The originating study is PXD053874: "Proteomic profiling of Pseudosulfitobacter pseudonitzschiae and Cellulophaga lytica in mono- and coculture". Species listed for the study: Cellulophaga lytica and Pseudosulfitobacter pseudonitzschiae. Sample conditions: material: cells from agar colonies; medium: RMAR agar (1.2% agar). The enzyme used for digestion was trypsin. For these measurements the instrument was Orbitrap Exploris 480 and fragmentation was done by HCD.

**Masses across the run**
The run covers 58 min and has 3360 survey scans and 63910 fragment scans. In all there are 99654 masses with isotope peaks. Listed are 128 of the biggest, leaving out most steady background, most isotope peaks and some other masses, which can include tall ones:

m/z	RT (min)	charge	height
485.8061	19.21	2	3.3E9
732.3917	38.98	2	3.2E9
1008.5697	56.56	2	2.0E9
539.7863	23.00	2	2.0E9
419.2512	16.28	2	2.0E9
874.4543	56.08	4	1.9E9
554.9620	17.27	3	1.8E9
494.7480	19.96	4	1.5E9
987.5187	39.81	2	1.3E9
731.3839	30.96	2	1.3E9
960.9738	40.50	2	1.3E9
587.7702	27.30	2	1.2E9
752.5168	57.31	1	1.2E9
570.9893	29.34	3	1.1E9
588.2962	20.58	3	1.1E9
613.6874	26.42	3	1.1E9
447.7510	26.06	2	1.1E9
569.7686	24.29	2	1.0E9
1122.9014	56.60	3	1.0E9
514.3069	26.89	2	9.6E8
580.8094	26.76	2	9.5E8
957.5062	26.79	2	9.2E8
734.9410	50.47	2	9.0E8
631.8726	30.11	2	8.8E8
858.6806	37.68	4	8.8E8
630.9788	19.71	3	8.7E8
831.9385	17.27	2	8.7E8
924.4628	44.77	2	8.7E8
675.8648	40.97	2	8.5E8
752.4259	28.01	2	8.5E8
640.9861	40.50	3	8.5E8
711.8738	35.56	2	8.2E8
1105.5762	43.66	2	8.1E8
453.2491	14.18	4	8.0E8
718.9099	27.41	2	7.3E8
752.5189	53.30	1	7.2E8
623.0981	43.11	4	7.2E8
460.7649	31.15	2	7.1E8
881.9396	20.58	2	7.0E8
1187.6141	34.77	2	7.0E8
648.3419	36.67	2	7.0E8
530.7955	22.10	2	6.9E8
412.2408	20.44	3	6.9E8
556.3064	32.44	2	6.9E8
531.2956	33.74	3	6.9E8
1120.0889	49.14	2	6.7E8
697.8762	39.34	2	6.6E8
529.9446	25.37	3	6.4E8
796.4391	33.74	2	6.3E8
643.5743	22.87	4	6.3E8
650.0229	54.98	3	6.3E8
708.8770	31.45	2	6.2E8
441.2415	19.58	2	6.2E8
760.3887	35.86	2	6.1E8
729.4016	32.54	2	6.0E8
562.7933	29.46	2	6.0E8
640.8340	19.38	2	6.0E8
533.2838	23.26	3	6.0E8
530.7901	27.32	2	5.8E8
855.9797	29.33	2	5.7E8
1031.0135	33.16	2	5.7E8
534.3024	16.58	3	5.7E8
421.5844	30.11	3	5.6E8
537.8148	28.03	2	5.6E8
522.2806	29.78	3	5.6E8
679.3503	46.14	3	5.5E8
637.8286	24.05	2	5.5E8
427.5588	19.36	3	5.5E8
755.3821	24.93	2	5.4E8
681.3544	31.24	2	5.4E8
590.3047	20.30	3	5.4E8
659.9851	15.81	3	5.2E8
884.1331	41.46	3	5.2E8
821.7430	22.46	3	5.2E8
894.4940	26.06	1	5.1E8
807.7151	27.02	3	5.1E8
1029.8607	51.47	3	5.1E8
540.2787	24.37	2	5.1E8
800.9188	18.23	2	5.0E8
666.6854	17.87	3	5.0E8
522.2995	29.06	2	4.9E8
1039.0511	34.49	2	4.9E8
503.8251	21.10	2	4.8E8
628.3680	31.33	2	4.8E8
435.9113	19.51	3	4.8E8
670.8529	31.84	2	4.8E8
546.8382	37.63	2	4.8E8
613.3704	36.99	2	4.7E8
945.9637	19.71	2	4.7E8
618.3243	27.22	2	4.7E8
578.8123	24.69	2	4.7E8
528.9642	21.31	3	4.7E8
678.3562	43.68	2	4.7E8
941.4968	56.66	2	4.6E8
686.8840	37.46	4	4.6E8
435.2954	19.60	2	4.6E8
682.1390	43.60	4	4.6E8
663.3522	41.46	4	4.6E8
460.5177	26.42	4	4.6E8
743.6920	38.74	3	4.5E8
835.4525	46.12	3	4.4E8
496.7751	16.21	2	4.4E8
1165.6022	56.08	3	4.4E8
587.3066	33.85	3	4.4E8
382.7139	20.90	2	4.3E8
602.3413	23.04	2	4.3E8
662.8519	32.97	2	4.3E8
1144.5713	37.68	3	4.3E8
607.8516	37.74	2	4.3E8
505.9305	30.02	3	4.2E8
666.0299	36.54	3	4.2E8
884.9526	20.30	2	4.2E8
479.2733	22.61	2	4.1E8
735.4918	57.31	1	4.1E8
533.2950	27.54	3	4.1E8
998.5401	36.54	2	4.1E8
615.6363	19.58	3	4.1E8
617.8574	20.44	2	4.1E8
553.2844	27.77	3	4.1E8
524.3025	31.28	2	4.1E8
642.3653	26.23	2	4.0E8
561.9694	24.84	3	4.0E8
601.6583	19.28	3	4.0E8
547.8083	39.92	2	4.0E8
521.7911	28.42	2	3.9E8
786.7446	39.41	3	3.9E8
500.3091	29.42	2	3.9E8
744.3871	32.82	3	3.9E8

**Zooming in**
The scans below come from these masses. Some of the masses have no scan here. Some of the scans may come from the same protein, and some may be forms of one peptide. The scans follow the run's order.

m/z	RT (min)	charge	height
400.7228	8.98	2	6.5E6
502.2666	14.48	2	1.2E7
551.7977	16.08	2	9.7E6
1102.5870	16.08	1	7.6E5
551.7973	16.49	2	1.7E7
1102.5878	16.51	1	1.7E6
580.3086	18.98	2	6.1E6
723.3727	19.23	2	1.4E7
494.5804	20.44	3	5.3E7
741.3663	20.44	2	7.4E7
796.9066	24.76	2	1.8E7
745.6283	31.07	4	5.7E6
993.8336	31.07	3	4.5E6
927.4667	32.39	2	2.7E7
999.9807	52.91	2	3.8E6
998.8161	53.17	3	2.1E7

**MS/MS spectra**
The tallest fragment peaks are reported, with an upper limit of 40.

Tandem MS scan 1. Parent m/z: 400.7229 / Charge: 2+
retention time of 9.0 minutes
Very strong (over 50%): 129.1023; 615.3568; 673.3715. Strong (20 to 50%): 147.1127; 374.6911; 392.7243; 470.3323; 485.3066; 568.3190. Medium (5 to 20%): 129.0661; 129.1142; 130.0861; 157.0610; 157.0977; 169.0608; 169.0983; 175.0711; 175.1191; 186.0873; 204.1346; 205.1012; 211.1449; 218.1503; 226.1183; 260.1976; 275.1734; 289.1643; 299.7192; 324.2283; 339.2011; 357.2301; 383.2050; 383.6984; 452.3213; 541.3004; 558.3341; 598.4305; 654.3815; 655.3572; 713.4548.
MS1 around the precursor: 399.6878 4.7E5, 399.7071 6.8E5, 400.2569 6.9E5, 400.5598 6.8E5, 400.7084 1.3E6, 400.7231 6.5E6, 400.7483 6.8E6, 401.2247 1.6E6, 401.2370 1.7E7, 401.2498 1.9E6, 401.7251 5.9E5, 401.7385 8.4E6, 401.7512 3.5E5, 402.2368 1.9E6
Likeliest peptide: GQGGVINR (0.95)
Assigned peaks: immonium R 129.1142, b2-NH3+ 169.0608, y1+ 175.1191, b2+ 186.0873, y2+ 289.1643, y5+ 558.3341, y6+ 615.3568
Probable co-eluting peptide: SDKPLLK [z=2] - y1+ 147.1127, y2+ 260.1976, y4+ 470.3323, b5+ 541.3004, y5+ 598.4305, b6+ 654.3815, y6+ 713.4548

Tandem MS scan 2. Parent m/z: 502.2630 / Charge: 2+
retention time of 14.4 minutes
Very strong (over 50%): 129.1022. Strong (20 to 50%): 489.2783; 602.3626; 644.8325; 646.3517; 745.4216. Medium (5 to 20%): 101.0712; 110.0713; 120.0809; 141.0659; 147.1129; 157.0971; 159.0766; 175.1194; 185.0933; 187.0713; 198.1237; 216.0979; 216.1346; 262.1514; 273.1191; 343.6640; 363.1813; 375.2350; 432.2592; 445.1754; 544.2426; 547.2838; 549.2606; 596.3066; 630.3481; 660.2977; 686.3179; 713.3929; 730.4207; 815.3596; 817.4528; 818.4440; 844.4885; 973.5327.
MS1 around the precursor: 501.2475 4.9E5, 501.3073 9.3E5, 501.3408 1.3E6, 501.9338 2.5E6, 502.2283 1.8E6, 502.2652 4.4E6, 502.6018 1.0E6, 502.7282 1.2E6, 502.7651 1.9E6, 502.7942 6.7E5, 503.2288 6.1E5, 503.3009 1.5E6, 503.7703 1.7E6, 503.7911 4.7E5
Likeliest peptide: ADSQINISR (0.99)
Assigned peaks: immonium Q 101.0712, a2+ 159.0766, y1+ 175.1194, b2+ 187.0713, y2+ 262.1514, y3+ 375.2350, y4+ 489.2783, y5+ 602.3626, y6-NH3+ 713.3929, y6+ 730.4207, y7+ 817.4528

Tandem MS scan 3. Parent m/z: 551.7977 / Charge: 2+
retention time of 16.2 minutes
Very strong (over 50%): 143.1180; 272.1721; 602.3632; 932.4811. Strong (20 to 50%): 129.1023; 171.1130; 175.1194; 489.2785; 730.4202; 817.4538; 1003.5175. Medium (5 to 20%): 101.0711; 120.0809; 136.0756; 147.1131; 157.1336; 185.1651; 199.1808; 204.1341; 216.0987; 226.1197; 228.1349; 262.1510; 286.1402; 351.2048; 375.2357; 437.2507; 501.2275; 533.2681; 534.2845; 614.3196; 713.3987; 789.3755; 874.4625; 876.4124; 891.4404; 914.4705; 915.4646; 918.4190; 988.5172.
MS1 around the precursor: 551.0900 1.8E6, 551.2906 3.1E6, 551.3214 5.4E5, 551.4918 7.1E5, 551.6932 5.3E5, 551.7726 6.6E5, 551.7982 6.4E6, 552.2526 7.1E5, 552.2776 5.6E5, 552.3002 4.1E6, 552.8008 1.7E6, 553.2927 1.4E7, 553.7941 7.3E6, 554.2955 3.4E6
Relative to scan 2, this peptide measures about 99.07 Da heavier. Recurring here: that scan's y1+, y2+, y3+, y4+, y5+, y6+ and y7+. Shifted by that mass: that scan's b2+ to 286.1402 (b3+ here).
Likeliest peptide: VADSQINISR (0.99)
Assigned peaks: immonium Q 101.0711, a2+ 143.1180, b2+ 171.1130, y1+ 175.1194, internal-SQ 216.0987, internal-IN 228.1349, y2+ 262.1510, b3+ 286.1402, y3+ 375.2357, y4+ 489.2785, b5+ 501.2275, y5+ 602.3632, b6+ 614.3196, y6-NH3+ 713.3987, y6+ 730.4202, y7+ 817.4538, y8-H2O+ 914.4705, y8+ 932.4811, y9+ 1003.5175

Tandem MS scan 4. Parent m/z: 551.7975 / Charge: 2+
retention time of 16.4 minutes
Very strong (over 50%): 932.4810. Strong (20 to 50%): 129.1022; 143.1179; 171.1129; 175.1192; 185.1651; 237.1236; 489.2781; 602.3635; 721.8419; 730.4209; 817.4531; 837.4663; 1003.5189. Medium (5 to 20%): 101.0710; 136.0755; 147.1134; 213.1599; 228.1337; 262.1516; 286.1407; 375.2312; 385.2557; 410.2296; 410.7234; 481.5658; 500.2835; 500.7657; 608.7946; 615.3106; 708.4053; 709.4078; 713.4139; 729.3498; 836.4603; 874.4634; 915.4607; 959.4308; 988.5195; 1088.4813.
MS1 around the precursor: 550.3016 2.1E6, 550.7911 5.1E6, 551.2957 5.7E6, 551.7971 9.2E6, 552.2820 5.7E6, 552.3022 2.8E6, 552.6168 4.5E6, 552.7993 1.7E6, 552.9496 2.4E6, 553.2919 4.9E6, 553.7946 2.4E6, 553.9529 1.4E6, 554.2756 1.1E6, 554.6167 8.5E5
Same precursor as scan 3 and at about the same time. The peaks in common include that scan's y2+, y3+, y4+, y5+, y6+, y7+, y8+ and y9+.
Likeliest peptide: VADSQINISR (0.99)
Assigned peaks: immonium Q 101.0710, a2+ 143.1179, b2+ 171.1129, y1+ 175.1192, internal-IN 228.1337, y2+ 262.1516, b3+ 286.1407, y3+ 375.2312, y4+ 489.2781, y5+ 602.3635, y6+ 730.4209, y7+ 817.4531, y8-NH3+ 915.4607, y8+ 932.4810, y9+ 1003.5189

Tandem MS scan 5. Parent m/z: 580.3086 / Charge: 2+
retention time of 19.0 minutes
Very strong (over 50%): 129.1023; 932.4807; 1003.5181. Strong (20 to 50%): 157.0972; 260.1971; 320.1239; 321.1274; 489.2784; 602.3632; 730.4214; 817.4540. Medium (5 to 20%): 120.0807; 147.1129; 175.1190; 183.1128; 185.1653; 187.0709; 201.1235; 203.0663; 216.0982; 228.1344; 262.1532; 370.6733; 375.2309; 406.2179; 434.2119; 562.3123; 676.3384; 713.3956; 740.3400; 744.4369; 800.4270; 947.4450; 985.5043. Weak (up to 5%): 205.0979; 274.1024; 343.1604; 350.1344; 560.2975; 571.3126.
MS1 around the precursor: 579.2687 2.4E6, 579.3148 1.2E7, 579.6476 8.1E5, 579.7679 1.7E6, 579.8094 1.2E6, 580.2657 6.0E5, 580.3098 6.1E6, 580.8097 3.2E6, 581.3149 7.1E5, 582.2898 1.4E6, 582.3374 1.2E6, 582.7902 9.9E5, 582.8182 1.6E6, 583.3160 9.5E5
Relative to scan 3, this peptide measures about 57.02 Da heavier. Shared peaks include scan 3's y1+, y2+, y4+, y5+, y6+, y7+, y8+ and y9+. Shifted by that mass: that scan's b2+ to 228.1344 (b3+ here), b3+ to 343.1604 (b4+ here).
Likeliest peptide: GVADSQINISR (0.99)
Assigned peaks: a2+ 129.1023, b2+ 157.0972, y1+ 175.1190, internal-IS-H2O 183.1128, internal-AD 187.0709, internal-IS 201.1235, internal-DS 203.0663, internal-SQ 216.0982, b3+ 228.1344, y2+ 262.1532, internal-ADS 274.1024, b4+ 343.1604, y4+ 489.2784, y5+ 602.3632, y6-NH3+ 713.3956, y6+ 730.4214, y7-NH3+ 800.4270, y7+ 817.4540, y8+ 932.4807, b10+ 985.5043, y9+ 1003.5181

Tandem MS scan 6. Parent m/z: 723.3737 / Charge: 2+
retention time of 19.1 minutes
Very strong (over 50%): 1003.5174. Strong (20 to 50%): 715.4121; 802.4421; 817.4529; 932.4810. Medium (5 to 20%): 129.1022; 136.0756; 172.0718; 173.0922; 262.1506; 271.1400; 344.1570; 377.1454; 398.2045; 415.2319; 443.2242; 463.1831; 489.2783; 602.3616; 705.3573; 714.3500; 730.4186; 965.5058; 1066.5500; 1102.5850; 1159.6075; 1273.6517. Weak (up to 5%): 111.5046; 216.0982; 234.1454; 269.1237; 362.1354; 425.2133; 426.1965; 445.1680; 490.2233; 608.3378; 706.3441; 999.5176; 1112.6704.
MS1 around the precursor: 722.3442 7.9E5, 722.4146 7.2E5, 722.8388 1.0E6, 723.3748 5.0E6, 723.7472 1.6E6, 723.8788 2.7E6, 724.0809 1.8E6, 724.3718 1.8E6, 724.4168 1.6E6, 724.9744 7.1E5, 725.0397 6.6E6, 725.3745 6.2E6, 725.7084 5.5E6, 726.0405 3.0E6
Against scan 5, the neutral mass is about 286.13 Da heavier. Recurring here: that scan's y2+, y4+, y5+, y6+, y7+, y8+ and y9+. Moved by the same mass: that scan's b2+ to 443.2242 (b5+ here).
Likeliest peptide: ATNGVADSQINISR (0.99)
Assigned peaks: internal-NG 172.0718, b2+ 173.0922, internal-TN 216.0982, y2+ 262.1506, b3-H2O+ 269.1237, internal-NGV 271.1400, b4+ 344.1570, a5+ 415.2319, b5-H2O+ 425.2133, b5-NH3+ 426.1965, b5+ 443.2242, y4+ 489.2783, y5+ 602.3616, y6+ 730.4186, y7+ 817.4529, y8+ 932.4810, y9+ 1003.5174, y10+ 1102.5850, y11+ 1159.6075, y12+ 1273.6517

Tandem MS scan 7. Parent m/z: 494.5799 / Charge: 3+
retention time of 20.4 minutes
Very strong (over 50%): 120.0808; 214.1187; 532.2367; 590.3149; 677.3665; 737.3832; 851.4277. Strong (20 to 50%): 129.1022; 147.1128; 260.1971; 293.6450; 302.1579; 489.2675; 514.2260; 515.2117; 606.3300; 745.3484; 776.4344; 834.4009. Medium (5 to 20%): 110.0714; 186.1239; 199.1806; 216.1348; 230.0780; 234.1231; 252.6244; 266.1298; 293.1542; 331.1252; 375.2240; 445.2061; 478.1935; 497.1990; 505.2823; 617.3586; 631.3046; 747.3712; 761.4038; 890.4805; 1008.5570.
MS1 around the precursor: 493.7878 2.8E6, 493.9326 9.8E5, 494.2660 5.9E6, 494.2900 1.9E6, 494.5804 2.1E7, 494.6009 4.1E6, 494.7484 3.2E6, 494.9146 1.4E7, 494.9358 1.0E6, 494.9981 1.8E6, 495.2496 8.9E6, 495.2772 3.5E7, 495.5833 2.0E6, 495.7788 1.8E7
Likeliest peptide: SKDNSVNFTNDLK (0.99)
Assigned peaks: immonium F 120.0808, y1-H2O+ 129.1022, y1+ 147.1128, internal-VN-CO 186.1239, internal-VN 214.1187, b2+ 216.1348, internal-DN 230.0780, y2+ 260.1971, internal-TND 331.1252, y3+ 375.2240, b4+ 445.2061, internal-FTND 478.1935, y4+ 489.2675, b5-H2O+ 514.2260, b5-NH3+ 515.2117, b5+ 532.2367, y5+ 590.3149, b6+ 631.3046, y6+ 737.3832, b7+ 745.3484, y7-NH3+ 834.4009, y7+ 851.4277

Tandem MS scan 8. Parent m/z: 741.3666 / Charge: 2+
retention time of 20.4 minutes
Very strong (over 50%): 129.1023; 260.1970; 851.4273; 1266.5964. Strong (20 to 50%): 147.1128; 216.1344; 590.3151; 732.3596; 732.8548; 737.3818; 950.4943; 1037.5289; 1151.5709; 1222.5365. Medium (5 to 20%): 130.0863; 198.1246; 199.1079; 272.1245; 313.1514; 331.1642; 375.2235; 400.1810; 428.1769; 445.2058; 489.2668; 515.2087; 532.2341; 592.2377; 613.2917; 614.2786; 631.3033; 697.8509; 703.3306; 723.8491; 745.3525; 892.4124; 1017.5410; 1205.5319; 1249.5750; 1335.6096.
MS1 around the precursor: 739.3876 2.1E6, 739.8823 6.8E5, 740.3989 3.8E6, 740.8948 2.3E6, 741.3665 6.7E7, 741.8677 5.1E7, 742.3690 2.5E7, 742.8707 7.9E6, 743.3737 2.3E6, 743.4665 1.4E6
The same neutral mass as scan 7, in a different charge state and at about the same time. Recurring here: scan 7's b7+, y1+, y2+, y3+, y4+, y5+, y6+ and y7+.
Likeliest peptide: SKDNSVNFTNDLK (0.99)
Assigned peaks: y1-H2O+ 129.1023, y1-NH3+ 130.0863, y1+ 147.1128, b2-H2O+ 198.1246, b2-NH3+ 199.1079, b2+ 216.1344, y2+ 260.1970, b3-H2O+ 313.1514, b3+ 331.1642, y3+ 375.2235, b4-NH3+ 428.1769, b4+ 445.2058, y4+ 489.2668, b5-NH3+ 515.2087, b5+ 532.2341, y5+ 590.3151, b6-H2O+ 613.2917, b6-NH3+ 614.2786, b6+ 631.3033, y12++ 697.8509, precursor-H2O++ 732.3596, precursor-NH3++ 732.8548, y6+ 737.3818, b7+ 745.3525, y7+ 851.4273, b8+ 892.4124, y8+ 950.4943, y9+ 1037.5289, y10+ 1151.5709, b11+ 1222.5365, y11-NH3+ 1249.5750, y11+ 1266.5964, b12+ 1335.6096

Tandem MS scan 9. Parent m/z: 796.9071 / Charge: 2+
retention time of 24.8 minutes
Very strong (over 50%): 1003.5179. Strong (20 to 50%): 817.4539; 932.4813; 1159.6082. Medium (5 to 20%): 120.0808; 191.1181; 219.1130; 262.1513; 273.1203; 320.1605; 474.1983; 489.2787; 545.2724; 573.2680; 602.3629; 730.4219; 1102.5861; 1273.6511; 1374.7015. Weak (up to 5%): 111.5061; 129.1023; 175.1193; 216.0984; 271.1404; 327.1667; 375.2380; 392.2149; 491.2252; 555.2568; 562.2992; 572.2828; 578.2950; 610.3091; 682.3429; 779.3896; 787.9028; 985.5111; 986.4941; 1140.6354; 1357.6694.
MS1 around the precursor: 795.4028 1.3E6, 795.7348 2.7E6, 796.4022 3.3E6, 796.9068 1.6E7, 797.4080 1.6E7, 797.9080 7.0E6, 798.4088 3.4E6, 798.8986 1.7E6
Compared with scan 6, the neutral mass is about 147.07 Da heavier. The peaks in common include that scan's y5+, y6+, y7+, y8+, y9+, y10+, y11+ and y12+. Moved by the same mass: scan 6's b2+ to 320.1605 (b3+ here), b4+ to 491.2252 (b5+ here).
Likeliest peptide: FATNGVADSQINISR (0.99)
Assigned peaks: immonium F 120.0808, y1+ 175.1193, a2+ 191.1181, internal-TN 216.0984, b2+ 219.1130, y2+ 262.1513, internal-NGV 271.1404, internal-TNG 273.1203, b3+ 320.1605, y3+ 375.2380, b5-NH3+ 474.1983, y4+ 489.2787, b5+ 491.2252, b6-H2O+ 572.2828, b6-NH3+ 573.2680, y5+ 602.3629, y6+ 730.4219, precursor-H2O++ 787.9028, y7+ 817.4539, y8+ 932.4813, y9-H2O+ 985.5111, y9-NH3+ 986.4941, y9+ 1003.5179, y10+ 1102.5861, y11+ 1159.6082, y12+ 1273.6511, y13-NH3+ 1357.6694, y13+ 1374.7015

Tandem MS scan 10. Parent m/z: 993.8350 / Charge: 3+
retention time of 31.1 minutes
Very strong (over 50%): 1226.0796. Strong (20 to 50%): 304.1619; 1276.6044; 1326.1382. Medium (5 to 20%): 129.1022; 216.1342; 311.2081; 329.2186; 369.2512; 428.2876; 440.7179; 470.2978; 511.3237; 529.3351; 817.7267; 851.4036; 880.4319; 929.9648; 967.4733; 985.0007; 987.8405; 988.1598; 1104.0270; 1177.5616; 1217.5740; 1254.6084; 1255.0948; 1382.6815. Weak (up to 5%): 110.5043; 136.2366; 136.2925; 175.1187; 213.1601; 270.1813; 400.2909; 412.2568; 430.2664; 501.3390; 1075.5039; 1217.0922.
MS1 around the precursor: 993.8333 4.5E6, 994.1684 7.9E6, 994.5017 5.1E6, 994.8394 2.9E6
Likeliest peptide: SKLVTPFGTDISNGVVNAPSDGFTRDER (0.90)
Assigned peaks: y1+ 175.1187, internal-LV 213.1601, b2+ 216.1342, y2+ 304.1619, b3-H2O+ 311.2081, b3+ 329.2186, a4+ 400.2909, b4+ 428.2876, y7++ 440.7179, a5+ 501.3390, b5-H2O+ 511.3237, b5+ 529.3351, y7+ 880.4319, y18++ 967.4733, precursor-NH3+++ 988.1598, y20++ 1075.5039, y21++ 1104.0270, y22++ 1177.5616, y23-NH3++ 1217.5740, y23++ 1226.0796, y24++ 1276.6044, y25++ 1326.1382, y26++ 1382.6815

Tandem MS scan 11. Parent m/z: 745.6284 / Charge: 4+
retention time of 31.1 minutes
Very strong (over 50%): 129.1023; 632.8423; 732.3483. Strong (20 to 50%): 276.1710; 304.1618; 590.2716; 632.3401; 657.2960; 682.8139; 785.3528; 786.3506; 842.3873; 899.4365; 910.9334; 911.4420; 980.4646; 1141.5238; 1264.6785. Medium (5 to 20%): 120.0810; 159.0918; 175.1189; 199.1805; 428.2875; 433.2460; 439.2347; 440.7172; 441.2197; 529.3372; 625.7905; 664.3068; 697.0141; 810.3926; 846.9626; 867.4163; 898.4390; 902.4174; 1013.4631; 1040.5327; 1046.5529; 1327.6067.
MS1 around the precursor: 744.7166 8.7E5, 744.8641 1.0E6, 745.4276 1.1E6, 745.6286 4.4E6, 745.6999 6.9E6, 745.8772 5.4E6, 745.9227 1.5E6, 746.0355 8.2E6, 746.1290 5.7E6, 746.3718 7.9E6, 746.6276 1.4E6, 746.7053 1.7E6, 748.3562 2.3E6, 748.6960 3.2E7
Same neutral mass as scan 10, at another charge and at about the same time. Shared peaks include scan 10's b4+, b5+, y1+, y2+ and y7++.
Likeliest peptide: SKLVTPFGTDISNGVVNAPSDGFTRDER (0.90)
Assigned peaks: immonium F 120.0810, y1+ 175.1189, y2+ 304.1618, b4+ 428.2875, y7++ 440.7172, b5+ 529.3372, y10++ 590.2716, y11++ 625.7905, y12++ 682.8139, y13++ 732.3483, y15++ 810.3926, y16++ 867.4163, y17-NH3++ 902.4174, y17++ 910.9334, y17++ isotope 911.4420, b10+ 1046.5529
Probable co-eluting peptide: FKYIINEWGADLQSEHER [z=3] - b2+ 276.1710, b3+ 439.2347, y3+ 441.2197, y5+ 657.2960, y6+ 785.3528, y7+ 898.4390, y8+ 1013.4631, y10+ 1141.5238, y11+ 1327.6067

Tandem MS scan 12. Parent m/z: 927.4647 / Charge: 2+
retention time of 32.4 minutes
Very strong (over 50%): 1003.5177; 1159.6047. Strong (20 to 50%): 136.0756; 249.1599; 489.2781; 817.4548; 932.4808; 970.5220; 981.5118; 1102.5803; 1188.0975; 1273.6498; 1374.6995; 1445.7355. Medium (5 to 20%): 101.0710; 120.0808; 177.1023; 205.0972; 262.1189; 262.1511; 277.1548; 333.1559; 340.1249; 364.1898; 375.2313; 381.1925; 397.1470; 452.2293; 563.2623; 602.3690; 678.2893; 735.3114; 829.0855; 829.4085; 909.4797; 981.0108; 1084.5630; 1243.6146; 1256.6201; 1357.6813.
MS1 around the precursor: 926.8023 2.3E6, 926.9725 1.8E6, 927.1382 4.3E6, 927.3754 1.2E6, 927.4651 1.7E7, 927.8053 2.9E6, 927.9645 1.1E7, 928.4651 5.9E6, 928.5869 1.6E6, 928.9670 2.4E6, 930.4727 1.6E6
Compared with scan 9, the neutral mass is about 261.12 Da heavier. Recurring here: that scan's y4+, y7+, y8+, y9+, y10+, y11+, y12+ and y13+.
Likeliest peptide: GFGFATNGVADSQINISR (0.99)
Assigned peaks: immonium Q 101.0710, immonium F 120.0808, a2+ 177.1023, b2+ 205.0972, b3+ 262.1189, y2+ 262.1511, y3+ 375.2313, y4+ 489.2781, b6-H2O+ 563.2623, b7-NH3+ 678.2893, b8-NH3+ 735.3114, y7+ 817.4548, y8+ 932.4808, y9+ 1003.5177, y10+ 1102.5803, y11+ 1159.6047, y12-NH3+ 1256.6201, y12+ 1273.6498, y13-NH3+ 1357.6813, y13+ 1374.6995, y14+ 1445.7355

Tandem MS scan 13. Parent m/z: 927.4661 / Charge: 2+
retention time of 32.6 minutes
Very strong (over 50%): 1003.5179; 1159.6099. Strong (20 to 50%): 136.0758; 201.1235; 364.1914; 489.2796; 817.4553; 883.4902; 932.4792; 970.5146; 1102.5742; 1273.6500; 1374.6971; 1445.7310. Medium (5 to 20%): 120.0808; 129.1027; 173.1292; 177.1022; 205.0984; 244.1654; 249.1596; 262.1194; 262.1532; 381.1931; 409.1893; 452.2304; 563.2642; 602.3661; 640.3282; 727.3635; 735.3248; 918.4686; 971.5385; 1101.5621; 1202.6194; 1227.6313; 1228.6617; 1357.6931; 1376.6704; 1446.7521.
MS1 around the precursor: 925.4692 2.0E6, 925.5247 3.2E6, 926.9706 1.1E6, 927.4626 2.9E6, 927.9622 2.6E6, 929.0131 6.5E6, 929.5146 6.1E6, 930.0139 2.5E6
Same precursor as scan 12 and at about the same time. Shared peaks include scan 12's y7+, y8+, y9+, y10+, y11+, y12+, y13+ and y14+.
Likeliest peptide: GFGFATNGVADSQINISR (0.99)
Assigned peaks: immonium F 120.0808, internal-IS-CO 173.1292, a2+ 177.1022, internal-IS 201.1235, b2+ 205.0984, b3+ 262.1194, y2+ 262.1532, a4+ 381.1931, b4+ 409.1893, y4+ 489.2796, b6-H2O+ 563.2642, y5+ 602.3661, y7+ 817.4553, precursor-H2O++ 918.4686, y8+ 932.4792, y9+ 1003.5179, y10+ 1102.5742, y11+ 1159.6099, y12+ 1273.6500, y13-NH3+ 1357.6931, y13+ 1374.6971, y14+ 1445.7310

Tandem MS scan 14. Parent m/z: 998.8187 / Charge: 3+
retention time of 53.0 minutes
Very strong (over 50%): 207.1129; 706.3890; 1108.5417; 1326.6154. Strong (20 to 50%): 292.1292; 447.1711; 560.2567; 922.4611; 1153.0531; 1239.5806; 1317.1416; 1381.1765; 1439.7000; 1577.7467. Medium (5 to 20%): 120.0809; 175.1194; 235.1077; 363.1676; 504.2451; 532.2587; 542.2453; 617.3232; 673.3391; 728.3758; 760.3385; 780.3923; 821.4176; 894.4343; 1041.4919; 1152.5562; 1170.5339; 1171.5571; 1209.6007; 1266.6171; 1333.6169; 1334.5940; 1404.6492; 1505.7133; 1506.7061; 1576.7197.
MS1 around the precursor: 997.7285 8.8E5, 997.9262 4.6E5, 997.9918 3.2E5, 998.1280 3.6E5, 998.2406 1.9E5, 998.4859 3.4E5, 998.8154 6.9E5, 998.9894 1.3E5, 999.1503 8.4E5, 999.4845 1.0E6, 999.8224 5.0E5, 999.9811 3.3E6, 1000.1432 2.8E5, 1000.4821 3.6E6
Likeliest peptide: SFGATNLSAFVSHVATAYEFNYLEAER (0.99)
Assigned peaks: immonium F 120.0809, y1+ 175.1194, a2+ 207.1129, b2+ 235.1077, b3+ 292.1292, b4+ 363.1676, y4+ 504.2451, b6-H2O+ 560.2567, y5+ 617.3232, b7-H2O+ 673.3391, y6+ 780.3923, y7+ 894.4343, y8+ 1041.4919, y20++ 1152.5562, y9+ 1170.5339, y10+ 1333.6169, y11+ 1404.6492, y12+ 1505.7133, y12+ isotope 1506.7061, y13+ 1576.7197

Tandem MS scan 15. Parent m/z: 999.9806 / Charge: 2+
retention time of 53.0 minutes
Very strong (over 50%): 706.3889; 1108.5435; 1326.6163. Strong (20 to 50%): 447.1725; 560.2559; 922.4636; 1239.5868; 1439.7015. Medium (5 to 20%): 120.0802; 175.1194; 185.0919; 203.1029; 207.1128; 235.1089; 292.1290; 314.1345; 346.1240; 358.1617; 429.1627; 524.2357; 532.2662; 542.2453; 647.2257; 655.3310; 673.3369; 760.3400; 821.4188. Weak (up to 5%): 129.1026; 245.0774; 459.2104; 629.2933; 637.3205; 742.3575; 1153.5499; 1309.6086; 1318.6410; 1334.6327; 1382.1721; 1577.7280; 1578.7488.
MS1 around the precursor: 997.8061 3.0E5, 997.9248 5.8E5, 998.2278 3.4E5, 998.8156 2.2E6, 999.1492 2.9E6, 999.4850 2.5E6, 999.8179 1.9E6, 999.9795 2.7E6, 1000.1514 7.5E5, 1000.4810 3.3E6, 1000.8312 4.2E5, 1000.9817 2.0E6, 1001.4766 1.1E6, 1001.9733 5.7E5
Likeliest peptide: VSHVATAYEFNYLEAER (0.45)
Assigned peaks: immonium F 120.0802, y1+ 175.1194

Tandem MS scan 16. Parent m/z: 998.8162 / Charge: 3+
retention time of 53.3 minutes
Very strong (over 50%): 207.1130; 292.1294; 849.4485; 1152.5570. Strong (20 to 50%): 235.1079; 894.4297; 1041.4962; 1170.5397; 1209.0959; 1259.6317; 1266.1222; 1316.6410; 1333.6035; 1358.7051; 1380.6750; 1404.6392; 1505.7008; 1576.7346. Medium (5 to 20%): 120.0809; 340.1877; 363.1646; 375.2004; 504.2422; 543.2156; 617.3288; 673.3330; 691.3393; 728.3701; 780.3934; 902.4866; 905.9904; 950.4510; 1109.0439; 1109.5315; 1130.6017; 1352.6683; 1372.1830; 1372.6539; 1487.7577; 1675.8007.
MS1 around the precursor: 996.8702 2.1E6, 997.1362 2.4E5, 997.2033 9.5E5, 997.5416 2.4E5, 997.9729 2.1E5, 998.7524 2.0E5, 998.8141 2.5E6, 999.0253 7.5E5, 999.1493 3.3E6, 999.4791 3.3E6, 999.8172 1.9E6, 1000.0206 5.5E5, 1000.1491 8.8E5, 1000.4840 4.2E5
The same precursor as scan 14 and at about the same time. The peaks in common include scan 14's y7+, y8+, y9+, y10+, y11+, y12+, y13+ and y20++.
Likeliest peptide: SFGATNLSAFVSHVATAYEFNYLEAER (0.99)
Assigned peaks: immonium F 120.0809, a2+ 207.1130, b2+ 235.1079, b3+ 292.1294, b4+ 363.1646, y3+ 375.2004, y4+ 504.2422, y5+ 617.3288, b7-H2O+ 673.3330, b7+ 691.3393, y6+ 780.3934, y7+ 894.4297, y16++ 950.4510, y8+ 1041.4962, y19++ 1109.0439, y20++ 1152.5570, y9+ 1170.5397, y21++ 1209.0959, y22++ 1266.1222, y23++ 1316.6410, y10+ 1333.6035, y25++ 1380.6750, y11+ 1404.6392, y12+ 1505.7008, y13+ 1576.7346, y14+ 1675.8007
Probable co-eluting peptide: GELPLEVEDLEDEVLGLK [z=2] - y8+ 902.4866, y10+ 1130.6017, y11+ 1259.6317, y12+ 1358.7051, y13+ 1487.7577

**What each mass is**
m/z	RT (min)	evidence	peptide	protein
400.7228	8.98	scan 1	GQGGVINR	TonB-dependent receptor plug (F0RBA0)
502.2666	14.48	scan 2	ADSQINISR	TonB-dependent receptor plug (F0RBA0)
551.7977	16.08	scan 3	VADSQINISR	TonB-dependent receptor plug (F0RBA0)
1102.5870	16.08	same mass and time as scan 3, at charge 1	VADSQINISR	TonB-dependent receptor plug (F0RBA0)
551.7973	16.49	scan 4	VADSQINISR	TonB-dependent receptor plug (F0RBA0)
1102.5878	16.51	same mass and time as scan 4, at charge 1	VADSQINISR	TonB-dependent receptor plug (F0RBA0)
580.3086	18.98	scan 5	GVADSQINISR	TonB-dependent receptor plug (F0RBA0)
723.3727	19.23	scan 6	ATNGVADSQINISR	TonB-dependent receptor plug (F0RBA0)
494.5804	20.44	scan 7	SKDNSVNFTNDLK	TonB-dependent receptor plug (F0RBA0)
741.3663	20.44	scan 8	SKDNSVNFTNDLK	TonB-dependent receptor plug (F0RBA0)
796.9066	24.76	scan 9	FATNGVADSQINISR	TonB-dependent receptor plug (F0RBA0)
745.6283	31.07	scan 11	SKLVTPFGTDISNGVVNAPSDGFTRDER	TonB-dependent receptor plug (F0RBA0)
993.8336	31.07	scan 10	SKLVTPFGTDISNGVVNAPSDGFTRDER	TonB-dependent receptor plug (F0RBA0)
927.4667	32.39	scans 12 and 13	GFGFATNGVADSQINISR	TonB-dependent receptor plug (F0RBA0)
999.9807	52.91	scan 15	VSHVATAYEFNYLEAER (only a guess)	TonB-dependent receptor plug (F0RBA0), if the peptide is right
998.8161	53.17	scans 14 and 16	SFGATNLSAFVSHVATAYEFNYLEAER	TonB-dependent receptor plug (F0RBA0)

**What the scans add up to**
- Scans 1, 2, 3, 4, 5, 6, 7, 8, 9, 10, 11, 12, 13, 14 and 16: 10 peptides of TonB-dependent receptor plug (Celly_0667, F0RBA0). These scans cover residues 473-503, 538-545 and 564-618 of its 1087 residues. Scan 15 may belong here too.